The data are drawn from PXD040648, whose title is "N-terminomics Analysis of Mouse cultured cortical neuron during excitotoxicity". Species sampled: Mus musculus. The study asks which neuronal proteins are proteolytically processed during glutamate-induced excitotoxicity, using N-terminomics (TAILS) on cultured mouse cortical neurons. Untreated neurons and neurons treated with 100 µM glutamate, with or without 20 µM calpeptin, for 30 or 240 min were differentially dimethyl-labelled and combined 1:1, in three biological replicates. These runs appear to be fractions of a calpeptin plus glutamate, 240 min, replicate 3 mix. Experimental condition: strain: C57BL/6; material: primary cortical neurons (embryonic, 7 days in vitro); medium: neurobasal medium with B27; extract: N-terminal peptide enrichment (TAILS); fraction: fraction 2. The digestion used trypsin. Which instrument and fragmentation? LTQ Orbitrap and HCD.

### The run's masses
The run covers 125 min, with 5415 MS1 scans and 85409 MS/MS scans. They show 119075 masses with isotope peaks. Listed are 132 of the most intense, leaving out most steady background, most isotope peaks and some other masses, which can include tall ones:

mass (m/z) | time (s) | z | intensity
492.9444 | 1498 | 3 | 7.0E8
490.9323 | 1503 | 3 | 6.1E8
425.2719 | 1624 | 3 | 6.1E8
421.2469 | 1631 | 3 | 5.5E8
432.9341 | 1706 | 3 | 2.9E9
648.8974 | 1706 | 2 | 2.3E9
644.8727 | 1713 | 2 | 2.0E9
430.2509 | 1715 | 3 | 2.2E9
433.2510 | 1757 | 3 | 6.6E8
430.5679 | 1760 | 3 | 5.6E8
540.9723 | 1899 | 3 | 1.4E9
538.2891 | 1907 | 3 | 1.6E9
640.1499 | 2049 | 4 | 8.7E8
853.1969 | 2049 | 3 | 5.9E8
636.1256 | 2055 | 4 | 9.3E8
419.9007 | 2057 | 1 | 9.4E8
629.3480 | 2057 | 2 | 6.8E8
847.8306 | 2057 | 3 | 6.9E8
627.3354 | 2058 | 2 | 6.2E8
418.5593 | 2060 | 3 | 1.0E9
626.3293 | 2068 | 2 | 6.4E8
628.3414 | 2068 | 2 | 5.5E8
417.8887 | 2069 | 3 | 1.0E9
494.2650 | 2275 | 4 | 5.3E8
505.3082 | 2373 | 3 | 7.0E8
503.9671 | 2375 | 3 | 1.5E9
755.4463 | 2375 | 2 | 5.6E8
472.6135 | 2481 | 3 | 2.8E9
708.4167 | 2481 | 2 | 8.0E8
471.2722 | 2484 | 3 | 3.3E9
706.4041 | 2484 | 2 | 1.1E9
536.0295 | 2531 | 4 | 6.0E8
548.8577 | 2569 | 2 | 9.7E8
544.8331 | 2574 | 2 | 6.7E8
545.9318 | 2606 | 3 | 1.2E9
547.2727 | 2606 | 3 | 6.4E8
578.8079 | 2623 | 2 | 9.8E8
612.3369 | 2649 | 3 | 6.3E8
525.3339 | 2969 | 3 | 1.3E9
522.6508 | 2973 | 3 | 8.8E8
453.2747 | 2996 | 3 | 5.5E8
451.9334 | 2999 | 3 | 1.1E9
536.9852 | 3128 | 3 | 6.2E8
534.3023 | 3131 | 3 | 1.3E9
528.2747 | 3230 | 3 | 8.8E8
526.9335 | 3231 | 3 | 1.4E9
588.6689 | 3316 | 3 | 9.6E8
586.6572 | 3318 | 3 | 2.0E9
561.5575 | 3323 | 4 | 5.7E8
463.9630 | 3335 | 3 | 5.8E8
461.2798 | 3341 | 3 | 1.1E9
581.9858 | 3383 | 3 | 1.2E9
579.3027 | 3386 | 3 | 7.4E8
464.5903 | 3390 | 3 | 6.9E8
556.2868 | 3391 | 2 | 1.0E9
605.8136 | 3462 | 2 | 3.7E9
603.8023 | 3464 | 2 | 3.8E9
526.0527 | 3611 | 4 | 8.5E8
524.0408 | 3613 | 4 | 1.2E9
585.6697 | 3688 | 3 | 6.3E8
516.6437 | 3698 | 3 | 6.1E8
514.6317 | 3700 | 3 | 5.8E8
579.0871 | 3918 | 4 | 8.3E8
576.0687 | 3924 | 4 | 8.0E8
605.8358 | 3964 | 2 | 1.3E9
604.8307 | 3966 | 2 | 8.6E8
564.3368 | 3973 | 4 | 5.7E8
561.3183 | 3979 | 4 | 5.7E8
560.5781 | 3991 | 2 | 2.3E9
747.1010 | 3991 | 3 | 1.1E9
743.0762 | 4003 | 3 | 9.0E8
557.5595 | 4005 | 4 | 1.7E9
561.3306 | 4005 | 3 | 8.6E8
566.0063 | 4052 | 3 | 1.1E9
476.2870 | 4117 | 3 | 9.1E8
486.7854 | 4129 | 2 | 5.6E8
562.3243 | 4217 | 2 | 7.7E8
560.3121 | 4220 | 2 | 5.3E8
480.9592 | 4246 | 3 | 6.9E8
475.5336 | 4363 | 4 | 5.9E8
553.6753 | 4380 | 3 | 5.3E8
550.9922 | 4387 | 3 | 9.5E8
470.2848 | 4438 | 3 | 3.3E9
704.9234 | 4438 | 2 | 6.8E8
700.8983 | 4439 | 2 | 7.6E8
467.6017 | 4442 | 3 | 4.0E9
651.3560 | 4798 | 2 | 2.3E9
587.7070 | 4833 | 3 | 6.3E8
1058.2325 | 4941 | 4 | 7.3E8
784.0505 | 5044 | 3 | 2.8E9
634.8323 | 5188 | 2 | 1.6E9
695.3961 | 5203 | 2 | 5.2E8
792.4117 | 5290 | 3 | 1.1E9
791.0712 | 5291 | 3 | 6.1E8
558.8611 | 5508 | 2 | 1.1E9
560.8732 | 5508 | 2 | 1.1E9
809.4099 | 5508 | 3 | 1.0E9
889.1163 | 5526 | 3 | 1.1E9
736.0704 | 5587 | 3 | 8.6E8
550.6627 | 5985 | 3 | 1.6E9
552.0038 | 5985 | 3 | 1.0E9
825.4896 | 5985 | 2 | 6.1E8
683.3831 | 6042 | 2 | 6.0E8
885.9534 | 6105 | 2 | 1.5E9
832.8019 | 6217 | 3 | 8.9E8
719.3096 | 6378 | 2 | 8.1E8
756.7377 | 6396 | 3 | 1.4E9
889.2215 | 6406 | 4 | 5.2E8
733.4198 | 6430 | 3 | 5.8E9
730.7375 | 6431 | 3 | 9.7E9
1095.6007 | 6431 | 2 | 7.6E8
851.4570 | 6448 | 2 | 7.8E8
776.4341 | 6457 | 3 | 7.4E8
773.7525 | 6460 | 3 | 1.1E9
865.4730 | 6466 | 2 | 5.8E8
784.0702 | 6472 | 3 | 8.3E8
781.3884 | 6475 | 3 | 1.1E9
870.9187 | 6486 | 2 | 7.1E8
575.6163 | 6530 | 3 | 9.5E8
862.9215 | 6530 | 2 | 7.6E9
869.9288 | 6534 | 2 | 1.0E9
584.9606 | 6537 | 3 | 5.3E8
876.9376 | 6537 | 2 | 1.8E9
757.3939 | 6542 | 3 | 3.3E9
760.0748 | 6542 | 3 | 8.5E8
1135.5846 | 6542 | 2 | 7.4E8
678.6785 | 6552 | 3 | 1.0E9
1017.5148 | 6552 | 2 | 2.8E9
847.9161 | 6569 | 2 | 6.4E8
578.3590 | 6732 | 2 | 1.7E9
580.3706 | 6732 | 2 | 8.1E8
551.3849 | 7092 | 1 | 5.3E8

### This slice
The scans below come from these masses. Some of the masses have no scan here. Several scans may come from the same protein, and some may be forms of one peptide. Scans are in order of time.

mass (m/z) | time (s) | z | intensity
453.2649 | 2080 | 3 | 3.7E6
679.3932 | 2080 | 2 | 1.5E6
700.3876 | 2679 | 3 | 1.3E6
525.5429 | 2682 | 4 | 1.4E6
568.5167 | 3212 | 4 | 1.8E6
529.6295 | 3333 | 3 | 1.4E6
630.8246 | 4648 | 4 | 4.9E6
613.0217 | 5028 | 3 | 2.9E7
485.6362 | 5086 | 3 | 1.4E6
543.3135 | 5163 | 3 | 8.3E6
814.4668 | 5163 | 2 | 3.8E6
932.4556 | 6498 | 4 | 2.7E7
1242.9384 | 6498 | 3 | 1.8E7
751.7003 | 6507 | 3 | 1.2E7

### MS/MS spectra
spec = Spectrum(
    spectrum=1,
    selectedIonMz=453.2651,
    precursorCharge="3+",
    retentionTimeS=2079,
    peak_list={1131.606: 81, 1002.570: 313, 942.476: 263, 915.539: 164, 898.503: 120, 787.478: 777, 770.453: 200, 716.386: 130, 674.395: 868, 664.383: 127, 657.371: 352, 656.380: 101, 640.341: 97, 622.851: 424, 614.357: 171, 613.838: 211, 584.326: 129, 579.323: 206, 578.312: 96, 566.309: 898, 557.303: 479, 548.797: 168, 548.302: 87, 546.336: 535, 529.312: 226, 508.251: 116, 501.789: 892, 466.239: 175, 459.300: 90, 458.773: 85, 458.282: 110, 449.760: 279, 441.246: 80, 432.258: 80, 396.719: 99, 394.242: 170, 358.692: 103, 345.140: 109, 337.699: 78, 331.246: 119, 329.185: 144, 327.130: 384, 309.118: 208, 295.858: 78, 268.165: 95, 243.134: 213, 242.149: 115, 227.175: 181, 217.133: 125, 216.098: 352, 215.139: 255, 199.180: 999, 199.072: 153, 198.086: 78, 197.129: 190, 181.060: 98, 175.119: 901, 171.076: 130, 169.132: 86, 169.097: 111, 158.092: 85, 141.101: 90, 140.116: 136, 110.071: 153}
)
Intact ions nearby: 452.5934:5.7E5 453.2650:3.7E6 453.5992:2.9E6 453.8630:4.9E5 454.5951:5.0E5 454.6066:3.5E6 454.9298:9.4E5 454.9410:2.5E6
Candidate: LLESQLQSQK(me2)R 90%
Source protein: Unconventional myosin-Va (Myo5a, Q99104)
What each peak is: 175.119 y(1) +R, 331.246 y(2) +K(me2), 459.300 y(3) +Q, 546.336 y(4) +S, 674.395 y(5) +Q, 337.699 y(5)^2+, 787.478 y(6) +L, 394.242 y(6)^2+, 915.539 y(7) +Q, 1002.570 y(8) +S, 501.789 y(8)^2+, 1131.606 y(9) +E, 566.309 y(9)^2+, 622.851 y(10)^2+ +L, 227.175 b(2) +LL, 158.092 y(1)-NH3, 529.312 y(4)-NH3, 656.380 y(5)-H2O, 657.371 y(5)-NH3, 329.185 y(5)-NH3^2+, 770.453 y(6)-NH3, 898.503 y(7)-NH3, 449.760 y(7)-NH3^2+, 557.303 y(9)-H2O^2+, 199.180 a(2), 198.086 internal SQ-H2O, 215.139 internal LE-CO, 216.098 internal SQ, 242.149 internal QL, 243.134 internal LE, 327.130 internal ESQ-H2O, 345.140 internal ESQ

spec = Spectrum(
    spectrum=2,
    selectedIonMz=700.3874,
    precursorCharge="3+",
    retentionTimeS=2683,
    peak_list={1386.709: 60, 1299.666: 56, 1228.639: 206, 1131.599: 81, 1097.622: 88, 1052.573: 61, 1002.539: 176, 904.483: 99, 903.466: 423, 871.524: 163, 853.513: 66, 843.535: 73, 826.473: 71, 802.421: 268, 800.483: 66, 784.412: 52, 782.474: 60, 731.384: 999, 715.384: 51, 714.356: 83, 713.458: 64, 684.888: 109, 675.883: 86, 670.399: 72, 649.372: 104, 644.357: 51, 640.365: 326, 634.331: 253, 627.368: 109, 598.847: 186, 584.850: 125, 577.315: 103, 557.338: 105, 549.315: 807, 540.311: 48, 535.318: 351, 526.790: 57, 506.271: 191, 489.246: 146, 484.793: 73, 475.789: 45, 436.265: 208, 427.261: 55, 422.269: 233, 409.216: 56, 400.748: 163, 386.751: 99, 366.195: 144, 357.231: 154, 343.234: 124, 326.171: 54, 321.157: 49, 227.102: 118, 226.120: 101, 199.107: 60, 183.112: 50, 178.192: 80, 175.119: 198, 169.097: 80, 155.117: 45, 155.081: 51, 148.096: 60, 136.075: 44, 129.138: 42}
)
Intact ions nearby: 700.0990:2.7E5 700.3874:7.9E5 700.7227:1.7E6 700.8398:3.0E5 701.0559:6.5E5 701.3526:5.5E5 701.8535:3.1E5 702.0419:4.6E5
Candidate: (me2)-KALSEK(me2)SAPEVTAPGAPAYR 90%
Source protein: Unconventional myosin-Va (Myo5a, Q99104)
What each peak is: 175.119 y(1) +R, 409.216 y(3) +AY, 506.271 y(4) +P, 577.315 y(5) +A, 634.331 y(6) +G, 731.384 y(7) +P, 366.195 y(7)^2+, 802.421 y(8) +A, 903.466 y(9) +T, 1002.539 y(10) +V, 1228.639 y(12) +PE, 1299.666 y(13) +A, 1386.709 y(14) +S, 557.338 b(5), 713.458 b(6) +K(me2), 357.231 b(6)^2+, 800.483 b(7) +S, 400.748 b(7)^2+, 871.524 b(8) +A, 436.265 b(8)^2+, 484.793 b(9)^2+ +P, 1097.622 b(10) +E, 549.315 b(10)^2+, 598.847 b(11)^2+ +V, 649.372 b(12)^2+ +T, 684.888 b(13)^2+ +A, 321.157 y(2)-NH3, 489.246 y(4)-NH3, 714.356 y(7)-NH3, 540.311 b(5)-NH3, 782.474 b(7)-H2O, 853.513 b(8)-H2O, 427.261 b(8)-H2O^2+, 475.789 b(9)-H2O^2+, 640.365 b(12)-H2O^2+, 675.883 b(13)-H2O^2+, 129.138 a(1), 843.535 a(8), 155.081 internal PG, 169.097 internal AP, 199.107 internal PE-CO, 226.120 internal APG, 227.102 internal PE, 326.171 internal PEV, 136.075 imm. Y

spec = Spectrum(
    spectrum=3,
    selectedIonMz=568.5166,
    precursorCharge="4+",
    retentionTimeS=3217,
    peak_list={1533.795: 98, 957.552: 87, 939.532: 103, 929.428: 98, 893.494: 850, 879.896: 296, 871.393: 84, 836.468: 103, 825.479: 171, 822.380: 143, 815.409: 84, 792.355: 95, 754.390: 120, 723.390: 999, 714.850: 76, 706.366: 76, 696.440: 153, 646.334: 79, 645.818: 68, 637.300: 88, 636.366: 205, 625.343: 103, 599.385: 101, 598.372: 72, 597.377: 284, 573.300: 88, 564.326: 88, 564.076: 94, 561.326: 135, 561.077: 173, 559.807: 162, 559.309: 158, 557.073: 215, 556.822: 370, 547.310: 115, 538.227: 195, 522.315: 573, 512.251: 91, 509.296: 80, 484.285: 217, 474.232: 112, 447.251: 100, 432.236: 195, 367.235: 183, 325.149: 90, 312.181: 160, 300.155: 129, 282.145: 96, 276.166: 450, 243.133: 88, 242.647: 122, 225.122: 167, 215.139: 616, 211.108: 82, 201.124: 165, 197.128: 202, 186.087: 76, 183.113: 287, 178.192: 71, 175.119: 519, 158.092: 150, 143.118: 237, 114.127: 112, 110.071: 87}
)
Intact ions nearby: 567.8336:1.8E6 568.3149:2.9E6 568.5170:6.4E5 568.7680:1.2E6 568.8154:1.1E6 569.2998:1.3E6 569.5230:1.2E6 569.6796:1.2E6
Candidate: EVNAVDSEHEK(me2)NVMNDAWR 35%
Source protein: Insulin-degrading enzyme (Ide, Q9JHR7), if the peptide is right
What each peak is: 175.119 y(1) +R, 432.236 y(3) +AW, 792.355 y(6) +MND, 645.818 y(10)^2+, 822.380 y(13)^2+ +SEH, 879.896 y(14)^2+ +D, 929.428 y(15)^2+ +V, 158.092 y(1)-NH3, 637.300 y(10)-NH3^2+, 871.393 y(14)-NH3^2+, 211.108 b(2)-H2O, 325.149 b(3)-H2O, 201.124 a(2), 110.071 imm. H

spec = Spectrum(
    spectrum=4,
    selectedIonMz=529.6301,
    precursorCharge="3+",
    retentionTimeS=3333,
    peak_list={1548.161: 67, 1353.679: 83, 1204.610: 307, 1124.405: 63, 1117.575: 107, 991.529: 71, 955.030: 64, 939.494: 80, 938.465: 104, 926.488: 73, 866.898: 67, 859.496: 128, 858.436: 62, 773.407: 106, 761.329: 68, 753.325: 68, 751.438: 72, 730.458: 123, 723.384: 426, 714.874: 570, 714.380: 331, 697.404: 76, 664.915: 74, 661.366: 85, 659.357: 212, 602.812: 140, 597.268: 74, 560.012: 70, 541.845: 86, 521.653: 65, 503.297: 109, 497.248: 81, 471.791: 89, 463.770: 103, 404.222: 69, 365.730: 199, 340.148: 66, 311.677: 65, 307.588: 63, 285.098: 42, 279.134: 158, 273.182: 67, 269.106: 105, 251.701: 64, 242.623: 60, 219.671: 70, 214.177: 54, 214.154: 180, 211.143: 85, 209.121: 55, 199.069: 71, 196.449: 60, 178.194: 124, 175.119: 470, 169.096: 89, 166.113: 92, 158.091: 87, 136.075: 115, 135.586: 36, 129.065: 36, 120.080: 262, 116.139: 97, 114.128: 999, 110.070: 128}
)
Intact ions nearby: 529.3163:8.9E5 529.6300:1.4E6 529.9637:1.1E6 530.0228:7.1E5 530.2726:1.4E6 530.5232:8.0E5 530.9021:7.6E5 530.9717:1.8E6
Candidate: (me2)-LQLSEEEAK(me2)VATGR 90%
Source protein: Unconventional myosin-Va (Myo5a, Q99104)
What each peak is: 175.119 y(1) +R, 404.222 y(4) +ATG, 503.297 y(5) +V, 730.458 y(7) +AK(me2), 365.730 y(7)^2+, 859.496 y(8) +E, 1117.575 y(10) +EE, 1204.610 y(11) +S, 602.812 y(11)^2+, 659.357 y(12)^2+ +L, 723.384 y(13)^2+ +Q, 158.091 y(1)-NH3, 714.380 y(13)-H2O^2+, 714.874 y(13)-NH3^2+, 114.128 a(1)

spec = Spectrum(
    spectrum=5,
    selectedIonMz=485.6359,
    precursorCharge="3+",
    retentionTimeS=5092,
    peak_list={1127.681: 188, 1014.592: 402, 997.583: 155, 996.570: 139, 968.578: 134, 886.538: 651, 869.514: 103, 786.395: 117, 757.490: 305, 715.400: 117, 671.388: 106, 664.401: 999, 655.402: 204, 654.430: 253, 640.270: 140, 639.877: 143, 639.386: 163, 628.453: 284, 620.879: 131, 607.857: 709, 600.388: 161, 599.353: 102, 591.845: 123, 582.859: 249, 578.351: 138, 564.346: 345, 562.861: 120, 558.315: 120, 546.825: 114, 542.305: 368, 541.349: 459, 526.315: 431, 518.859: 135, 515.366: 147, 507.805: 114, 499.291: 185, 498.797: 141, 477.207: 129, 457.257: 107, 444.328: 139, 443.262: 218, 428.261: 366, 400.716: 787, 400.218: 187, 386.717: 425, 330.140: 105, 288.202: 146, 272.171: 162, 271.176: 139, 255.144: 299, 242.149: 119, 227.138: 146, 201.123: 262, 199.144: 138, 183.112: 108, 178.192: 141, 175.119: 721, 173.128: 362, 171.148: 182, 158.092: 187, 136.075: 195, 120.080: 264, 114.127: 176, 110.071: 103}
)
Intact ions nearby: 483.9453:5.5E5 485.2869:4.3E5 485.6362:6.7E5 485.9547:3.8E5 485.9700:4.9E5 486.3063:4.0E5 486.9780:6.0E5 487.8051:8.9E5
Candidate: (me2)-VLSLQEEIAK(me2)LR 90%
Source protein: Unconventional myosin-Va (Myo5a, Q99104)
What each peak is: 175.119 y(1) +R, 288.202 y(2) +L, 444.328 y(3) +K(me2), 515.366 y(4) +A, 628.453 y(5) +I, 757.490 y(6) +E, 886.538 y(7) +E, 1014.592 y(8) +Q, 507.805 y(8)^2+, 1127.681 y(9) +L, 564.346 y(9)^2+, 607.857 y(10)^2+ +S, 664.401 y(11)^2+ +L, 158.092 y(1)-NH3, 271.176 y(2)-NH3, 869.514 y(7)-NH3, 996.570 y(8)-H2O, 997.583 y(8)-NH3, 498.797 y(8)-H2O^2+, 499.291 y(8)-NH3^2+, 599.353 y(10)-NH3^2+, 655.402 y(11)-H2O^2+, 173.128 internal LS-CO, 183.112 internal LS-H2O, 201.123 internal LS, 242.149 internal LQ

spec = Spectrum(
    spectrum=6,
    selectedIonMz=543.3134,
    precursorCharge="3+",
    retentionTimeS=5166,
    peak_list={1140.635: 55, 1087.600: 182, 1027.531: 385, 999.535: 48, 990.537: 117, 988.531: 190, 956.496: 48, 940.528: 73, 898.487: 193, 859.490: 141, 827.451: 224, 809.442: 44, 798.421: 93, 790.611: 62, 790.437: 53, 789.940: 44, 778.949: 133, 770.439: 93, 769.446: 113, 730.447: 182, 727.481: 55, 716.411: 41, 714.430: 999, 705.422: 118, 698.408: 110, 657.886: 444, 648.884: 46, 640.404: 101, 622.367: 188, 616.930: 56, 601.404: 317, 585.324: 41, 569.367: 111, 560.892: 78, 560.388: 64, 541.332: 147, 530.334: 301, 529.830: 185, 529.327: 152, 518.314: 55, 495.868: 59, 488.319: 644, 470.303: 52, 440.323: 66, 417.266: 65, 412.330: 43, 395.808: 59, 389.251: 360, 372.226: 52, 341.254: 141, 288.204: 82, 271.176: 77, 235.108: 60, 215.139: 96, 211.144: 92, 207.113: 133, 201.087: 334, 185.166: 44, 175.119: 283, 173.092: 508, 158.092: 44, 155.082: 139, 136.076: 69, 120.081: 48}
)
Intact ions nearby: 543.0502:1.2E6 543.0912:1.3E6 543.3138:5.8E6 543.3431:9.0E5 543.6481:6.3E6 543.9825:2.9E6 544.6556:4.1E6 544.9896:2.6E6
Candidate: AELAK(me2)VEEEIVTLR 90%
Source protein: Tumor protein D54 (Tpd52l2, Q9CYZ2)
What each peak is: 175.119 y(1) +R, 288.204 y(2) +L, 389.251 y(3) +T, 488.319 y(4) +V, 601.404 y(5) +I, 730.447 y(6) +E, 859.490 y(7) +E, 988.531 y(8) +E, 1087.600 y(9) +V, 622.367 y(10)^2+ +K(me2), 657.886 y(11)^2+ +A, 714.430 y(12)^2+ +L, 778.949 y(13)^2+ +E, 201.087 b(2) +AE, 541.332 b(5) +LAK(me2), 640.404 b(6) +V, 769.446 b(7) +E, 898.487 b(8) +E, 1027.531 b(9) +E, 158.092 y(1)-NH3, 372.226 y(3)-NH3, 648.884 y(11)-H2O^2+, 705.422 y(12)-H2O^2+, 770.439 y(13)-NH3^2+, 173.092 a(2), 999.535 a(9), 215.139 internal TL, 341.254 internal LAK(me2), 440.323 internal LAK(me2)V

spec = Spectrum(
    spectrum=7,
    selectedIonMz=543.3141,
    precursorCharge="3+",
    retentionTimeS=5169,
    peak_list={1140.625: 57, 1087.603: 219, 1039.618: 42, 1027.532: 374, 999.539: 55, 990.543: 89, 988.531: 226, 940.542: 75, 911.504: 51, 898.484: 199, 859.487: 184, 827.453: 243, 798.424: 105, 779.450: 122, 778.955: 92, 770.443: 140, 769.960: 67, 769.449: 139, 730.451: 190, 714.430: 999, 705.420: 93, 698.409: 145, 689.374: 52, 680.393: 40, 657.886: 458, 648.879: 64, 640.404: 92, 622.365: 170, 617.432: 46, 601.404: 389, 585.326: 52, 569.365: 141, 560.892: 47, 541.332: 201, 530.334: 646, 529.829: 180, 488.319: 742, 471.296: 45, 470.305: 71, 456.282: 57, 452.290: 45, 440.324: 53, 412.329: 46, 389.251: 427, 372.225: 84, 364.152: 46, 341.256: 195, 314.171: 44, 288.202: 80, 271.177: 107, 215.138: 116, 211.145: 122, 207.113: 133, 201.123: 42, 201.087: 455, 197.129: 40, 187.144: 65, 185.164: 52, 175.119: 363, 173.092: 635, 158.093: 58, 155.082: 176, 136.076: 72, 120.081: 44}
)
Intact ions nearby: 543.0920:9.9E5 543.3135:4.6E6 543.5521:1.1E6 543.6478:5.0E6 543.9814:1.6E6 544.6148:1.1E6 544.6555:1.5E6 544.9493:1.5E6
The same precursor as scan 6 and at about the same time. Shared peaks include that scan's y(6), y(7), y(8), y(9), y(10)^2+, y(11)^2+, y(12)^2+ and y(13)^2+.
Candidate: AELAK(me2)VEEEIVTLR 90%
Source protein: Tumor protein D54 (Tpd52l2, Q9CYZ2)
What each peak is: 175.119 y(1) +R, 288.202 y(2) +L, 389.251 y(3) +T, 488.319 y(4) +V, 601.404 y(5) +I, 730.451 y(6) +E, 859.487 y(7) +E, 988.531 y(8) +E, 1087.603 y(9) +V, 622.365 y(10)^2+ +K(me2), 657.886 y(11)^2+ +A, 714.430 y(12)^2+ +L, 778.955 y(13)^2+ +E, 201.087 b(2) +AE, 314.171 b(3) +L, 541.332 b(5) +AK(me2), 640.404 b(6) +V, 769.449 b(7) +E, 898.484 b(8) +E, 1027.532 b(9) +E, 1140.625 b(10) +I, 158.093 y(1)-NH3, 271.177 y(2)-NH3, 372.225 y(3)-NH3, 470.305 y(4)-H2O, 471.296 y(4)-NH3, 648.879 y(11)-H2O^2+, 705.420 y(12)-H2O^2+, 770.443 y(13)-NH3^2+, 173.092 a(2), 999.539 a(9), 187.144 internal TL-CO, 197.129 internal TL-H2O, 201.123 internal VT, 215.138 internal TL, 341.256 internal LAK(me2), 440.324 internal LAK(me2)V, 456.282 internal AK(me2)VE, 779.450 y(13)^2+ isotope

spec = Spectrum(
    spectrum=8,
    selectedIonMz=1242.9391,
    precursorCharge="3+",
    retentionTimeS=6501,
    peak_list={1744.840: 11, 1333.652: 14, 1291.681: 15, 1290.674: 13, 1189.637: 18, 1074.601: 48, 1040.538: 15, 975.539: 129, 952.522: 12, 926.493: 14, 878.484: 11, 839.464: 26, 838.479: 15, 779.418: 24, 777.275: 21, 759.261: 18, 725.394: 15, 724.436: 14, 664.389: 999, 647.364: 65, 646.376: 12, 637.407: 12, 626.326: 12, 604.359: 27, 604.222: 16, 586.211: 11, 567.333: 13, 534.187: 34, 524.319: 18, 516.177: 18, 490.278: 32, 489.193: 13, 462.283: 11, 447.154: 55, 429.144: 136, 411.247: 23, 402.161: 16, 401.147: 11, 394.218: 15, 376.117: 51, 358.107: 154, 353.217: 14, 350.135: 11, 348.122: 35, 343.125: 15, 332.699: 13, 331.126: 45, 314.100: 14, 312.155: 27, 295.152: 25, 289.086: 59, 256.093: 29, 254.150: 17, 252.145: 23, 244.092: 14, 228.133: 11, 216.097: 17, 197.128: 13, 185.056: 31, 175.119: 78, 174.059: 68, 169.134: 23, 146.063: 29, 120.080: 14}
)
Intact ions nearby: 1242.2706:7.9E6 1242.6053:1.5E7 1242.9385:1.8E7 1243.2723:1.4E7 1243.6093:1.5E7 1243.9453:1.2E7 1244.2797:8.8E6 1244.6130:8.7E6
Candidate: (me2)-M(ox)DSASQDINLNSPNK(me2)GVLSDFMTDVPVDPGVVHR 35%; (me2)-MDSASQDINLNSPNK(me2)GVLSDFM(ox)TDVPVDPGVVHR 5%
Source protein: Tumor protein D54 (Tpd52l2, Q9CYZ2), if the peptide is right
What each peak is (best match): 175.119 y(1) +R, 411.247 y(3) +VH, 567.333 y(5) +GV, 664.389 y(6) +P, 332.699 y(6)^2+, 779.418 y(7) +D, 878.484 y(8) +V, 975.539 y(9) +P, 1074.601 y(10) +V, 1189.637 y(11) +D, 1290.674 y(12) +T, 295.152 y(2)-NH3, 394.218 y(3)-NH3, 647.364 y(6)-NH3, 350.135 a(3), 169.134 internal VP-CO, 197.128 internal VP, 216.097 internal SQ, 228.133 internal IN, 244.092 internal QD, 254.150 internal PGV, 312.155 internal DVP, 331.126 internal SQD, 348.122 internal MTD, 353.217 internal PGVV, 402.161 internal ASQD, 490.278 internal PGVVH, 524.319 internal PNK(me2)GV, 637.407 internal PNK(me2)GVL, 120.080 imm. F, 1291.681 y(12) isotope

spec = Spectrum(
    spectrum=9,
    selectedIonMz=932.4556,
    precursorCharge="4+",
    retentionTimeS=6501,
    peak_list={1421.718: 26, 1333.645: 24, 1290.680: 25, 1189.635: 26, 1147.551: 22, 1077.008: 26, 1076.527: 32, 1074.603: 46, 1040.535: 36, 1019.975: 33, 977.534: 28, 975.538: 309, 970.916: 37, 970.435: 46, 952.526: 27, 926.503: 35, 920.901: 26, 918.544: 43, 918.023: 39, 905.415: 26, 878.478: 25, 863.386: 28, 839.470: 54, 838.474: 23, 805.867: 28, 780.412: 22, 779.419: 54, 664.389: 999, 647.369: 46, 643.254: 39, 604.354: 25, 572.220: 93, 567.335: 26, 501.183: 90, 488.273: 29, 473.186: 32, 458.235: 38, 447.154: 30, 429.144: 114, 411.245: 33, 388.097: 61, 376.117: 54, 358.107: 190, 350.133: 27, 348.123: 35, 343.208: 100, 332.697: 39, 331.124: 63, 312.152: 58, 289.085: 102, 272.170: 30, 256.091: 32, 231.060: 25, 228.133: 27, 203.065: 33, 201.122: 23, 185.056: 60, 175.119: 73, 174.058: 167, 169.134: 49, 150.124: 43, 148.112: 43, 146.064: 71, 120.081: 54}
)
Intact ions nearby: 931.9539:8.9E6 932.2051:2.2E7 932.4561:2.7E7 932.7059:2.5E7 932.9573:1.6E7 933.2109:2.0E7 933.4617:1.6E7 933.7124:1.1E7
Candidate: (me2)-M(ox)DSASQDINLNSPNK(me2)GVLSDFMTDVPVDPGVVHR 40%
Source protein: Tumor protein D54 (Tpd52l2, Q9CYZ2), if the peptide is right
What each peak is: 175.119 y(1) +R, 411.245 y(3) +VH, 567.335 y(5) +GV, 664.389 y(6) +P, 332.697 y(6)^2+, 779.419 y(7) +D, 878.478 y(8) +V, 975.538 y(9) +P, 488.273 y(9)^2+, 1074.603 y(10) +V, 1189.635 y(11) +D, 1290.680 y(12) +T, 1421.718 y(13) +M, 185.056 internal DS-H2O, 201.122 internal LS, 203.065 internal DS, 228.133 internal IN, 312.152 internal DVP, 331.124 internal SQD, 348.123 internal MTD, 350.133 internal SDF, 120.081 imm. F

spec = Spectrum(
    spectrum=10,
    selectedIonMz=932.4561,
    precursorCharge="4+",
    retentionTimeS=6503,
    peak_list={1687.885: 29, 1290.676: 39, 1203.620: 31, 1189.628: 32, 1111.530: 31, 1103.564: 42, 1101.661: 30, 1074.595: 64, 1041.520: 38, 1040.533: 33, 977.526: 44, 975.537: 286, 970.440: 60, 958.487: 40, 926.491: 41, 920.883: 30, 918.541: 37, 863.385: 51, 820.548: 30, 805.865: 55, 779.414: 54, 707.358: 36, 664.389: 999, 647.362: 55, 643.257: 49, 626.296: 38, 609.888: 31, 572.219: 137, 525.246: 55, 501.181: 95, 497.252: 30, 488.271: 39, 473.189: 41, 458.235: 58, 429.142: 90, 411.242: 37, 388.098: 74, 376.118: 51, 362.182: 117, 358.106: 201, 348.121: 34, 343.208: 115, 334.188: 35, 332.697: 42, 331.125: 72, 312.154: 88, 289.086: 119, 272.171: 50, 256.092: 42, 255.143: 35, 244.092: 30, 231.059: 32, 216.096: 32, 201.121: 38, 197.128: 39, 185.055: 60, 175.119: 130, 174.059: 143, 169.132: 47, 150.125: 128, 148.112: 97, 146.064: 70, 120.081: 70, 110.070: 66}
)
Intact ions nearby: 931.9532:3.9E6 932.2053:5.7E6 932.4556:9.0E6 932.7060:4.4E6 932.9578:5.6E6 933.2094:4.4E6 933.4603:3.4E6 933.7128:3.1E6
Candidate: (me2)-M(ox)DSASQDINLNSPNK(me2)GVLSDFMTDVPVDPGVVHR 30%; (me2)-MDSASQDINLNSPNK(me2)GVLSDFM(ox)TDVPVDPGVVHR 10%
Source protein: Tumor protein D54 (Tpd52l2, Q9CYZ2), if the peptide is right
What each peak is (best match): 175.119 y(1) +R, 411.242 y(3) +VH, 664.389 y(6) +PGV, 332.697 y(6)^2+, 779.414 y(7) +D, 975.537 y(9) +PV, 488.271 y(9)^2+, 1074.595 y(10) +V, 1189.628 y(11) +D, 1290.676 y(12) +T, 647.362 y(6)-NH3, 312.154 internal DVP, 331.125 internal SQD, 348.121 internal MTD, 110.070 imm. H, 120.081 imm. F

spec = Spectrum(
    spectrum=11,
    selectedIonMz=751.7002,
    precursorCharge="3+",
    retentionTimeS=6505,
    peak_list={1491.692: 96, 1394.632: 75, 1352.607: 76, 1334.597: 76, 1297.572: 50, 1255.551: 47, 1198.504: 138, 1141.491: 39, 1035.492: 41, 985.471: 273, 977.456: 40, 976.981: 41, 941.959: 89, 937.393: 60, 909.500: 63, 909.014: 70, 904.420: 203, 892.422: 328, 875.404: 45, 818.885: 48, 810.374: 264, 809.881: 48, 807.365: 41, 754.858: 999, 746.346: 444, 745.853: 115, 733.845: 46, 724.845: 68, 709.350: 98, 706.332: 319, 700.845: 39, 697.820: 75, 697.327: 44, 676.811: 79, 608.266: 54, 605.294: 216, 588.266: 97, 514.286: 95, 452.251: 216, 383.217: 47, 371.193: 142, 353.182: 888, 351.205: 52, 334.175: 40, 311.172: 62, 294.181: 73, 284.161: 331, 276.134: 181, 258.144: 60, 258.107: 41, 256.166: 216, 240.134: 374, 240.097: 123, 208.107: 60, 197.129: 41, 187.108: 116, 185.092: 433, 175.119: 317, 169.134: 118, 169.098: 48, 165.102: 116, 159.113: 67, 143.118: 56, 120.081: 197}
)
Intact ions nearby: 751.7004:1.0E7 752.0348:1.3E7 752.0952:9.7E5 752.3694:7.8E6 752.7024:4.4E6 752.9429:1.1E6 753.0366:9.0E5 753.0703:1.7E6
Candidate: (ac)-AAVSVFQPPVGGFSFDNC(cam)RR 99%
Source protein: Proteasome subunit beta type-7 (Psmb7, P70195)
What each peak is: 175.119 y(1) +R, 605.294 y(4) +NC(cam)R, 608.266 y(10)^2+, 706.332 y(12)^2+ +PV, 754.858 y(13)^2+ +P, 818.885 y(14)^2+ +Q, 892.422 y(15)^2+ +F, 941.959 y(16)^2+ +V, 985.471 y(17)^2+ +S, 185.092 b(2) +(ac)-AA, 284.161 b(3) +V, 371.193 b(4) +S, 588.266 y(4)-NH3, 937.393 y(7)-NH3, 1141.491 y(9)-NH3, 1198.504 y(10)-NH3, 1297.572 y(11)-NH3, 1394.632 y(12)-NH3, 697.327 y(12)-H2O^2+, 697.820 y(12)-NH3^2+, 1491.692 y(13)-NH3, 745.853 y(13)-H2O^2+, 746.346 y(13)-NH3^2+, 809.881 y(14)-H2O^2+, 810.374 y(14)-NH3^2+, 353.182 b(4)-H2O, 452.251 b(5)-H2O, 256.166 a(3), 159.113 internal VS-CO, 169.098 internal VS-H2O, 169.134 internal PV-CO, 187.108 internal VS, 197.129 internal PV, 240.134 internal AVS-H2O, 258.144 internal AVS, 276.134 internal FQ, 294.181 internal PPV, 311.172 internal PVGG, 334.175 internal SVF, 351.205 internal PPVG, 120.081 imm. F

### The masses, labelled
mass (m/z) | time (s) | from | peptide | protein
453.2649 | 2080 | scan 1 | LLESQLQSQK(me2)R | Myo5a
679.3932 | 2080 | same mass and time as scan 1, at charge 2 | LLESQLQSQK(me2)R | Myo5a
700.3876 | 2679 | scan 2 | (me2)-KALSEK(me2)SAPEVTAPGAPAYR | Myo5a
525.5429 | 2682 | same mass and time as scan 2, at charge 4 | (me2)-KALSEK(me2)SAPEVTAPGAPAYR | Myo5a
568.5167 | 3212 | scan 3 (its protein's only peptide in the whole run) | EVNAVDSEHEK(me2)NVMNDAWR (only a guess) | Ide, if the peptide is right (rests on one peptide)
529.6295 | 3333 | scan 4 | (me2)-LQLSEEEAK(me2)VATGR | Myo5a
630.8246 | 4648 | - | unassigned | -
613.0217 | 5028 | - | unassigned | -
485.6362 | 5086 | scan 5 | (me2)-VLSLQEEIAK(me2)LR | Myo5a
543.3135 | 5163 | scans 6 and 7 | AELAK(me2)VEEEIVTLR | Tpd52l2
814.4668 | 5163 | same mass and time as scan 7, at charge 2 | AELAK(me2)VEEEIVTLR | Tpd52l2
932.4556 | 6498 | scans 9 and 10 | (me2)-M(ox)DSASQDINLNSPNK(me2)GVLSDFMTDVPVDPGVVHR (only a guess) | Tpd52l2, if the peptide is right
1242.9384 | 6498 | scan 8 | (me2)-M(ox)DSASQDINLNSPNK(me2)GVLSDFMTDVPVDPGVVHR (only a guess) | Tpd52l2, if the peptide is right
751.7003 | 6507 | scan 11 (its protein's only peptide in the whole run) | (ac)-AAVSVFQPPVGGFSFDNC(cam)RR | Psmb7 (rests on one peptide)

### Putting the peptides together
- Scans 1, 2, 4 and 5: 4 peptides of Unconventional myosin-Va (Myo5a, Q99104). These scans cover residues 971-996, 1227-1246 and 1321-1331 of its 1853 residues.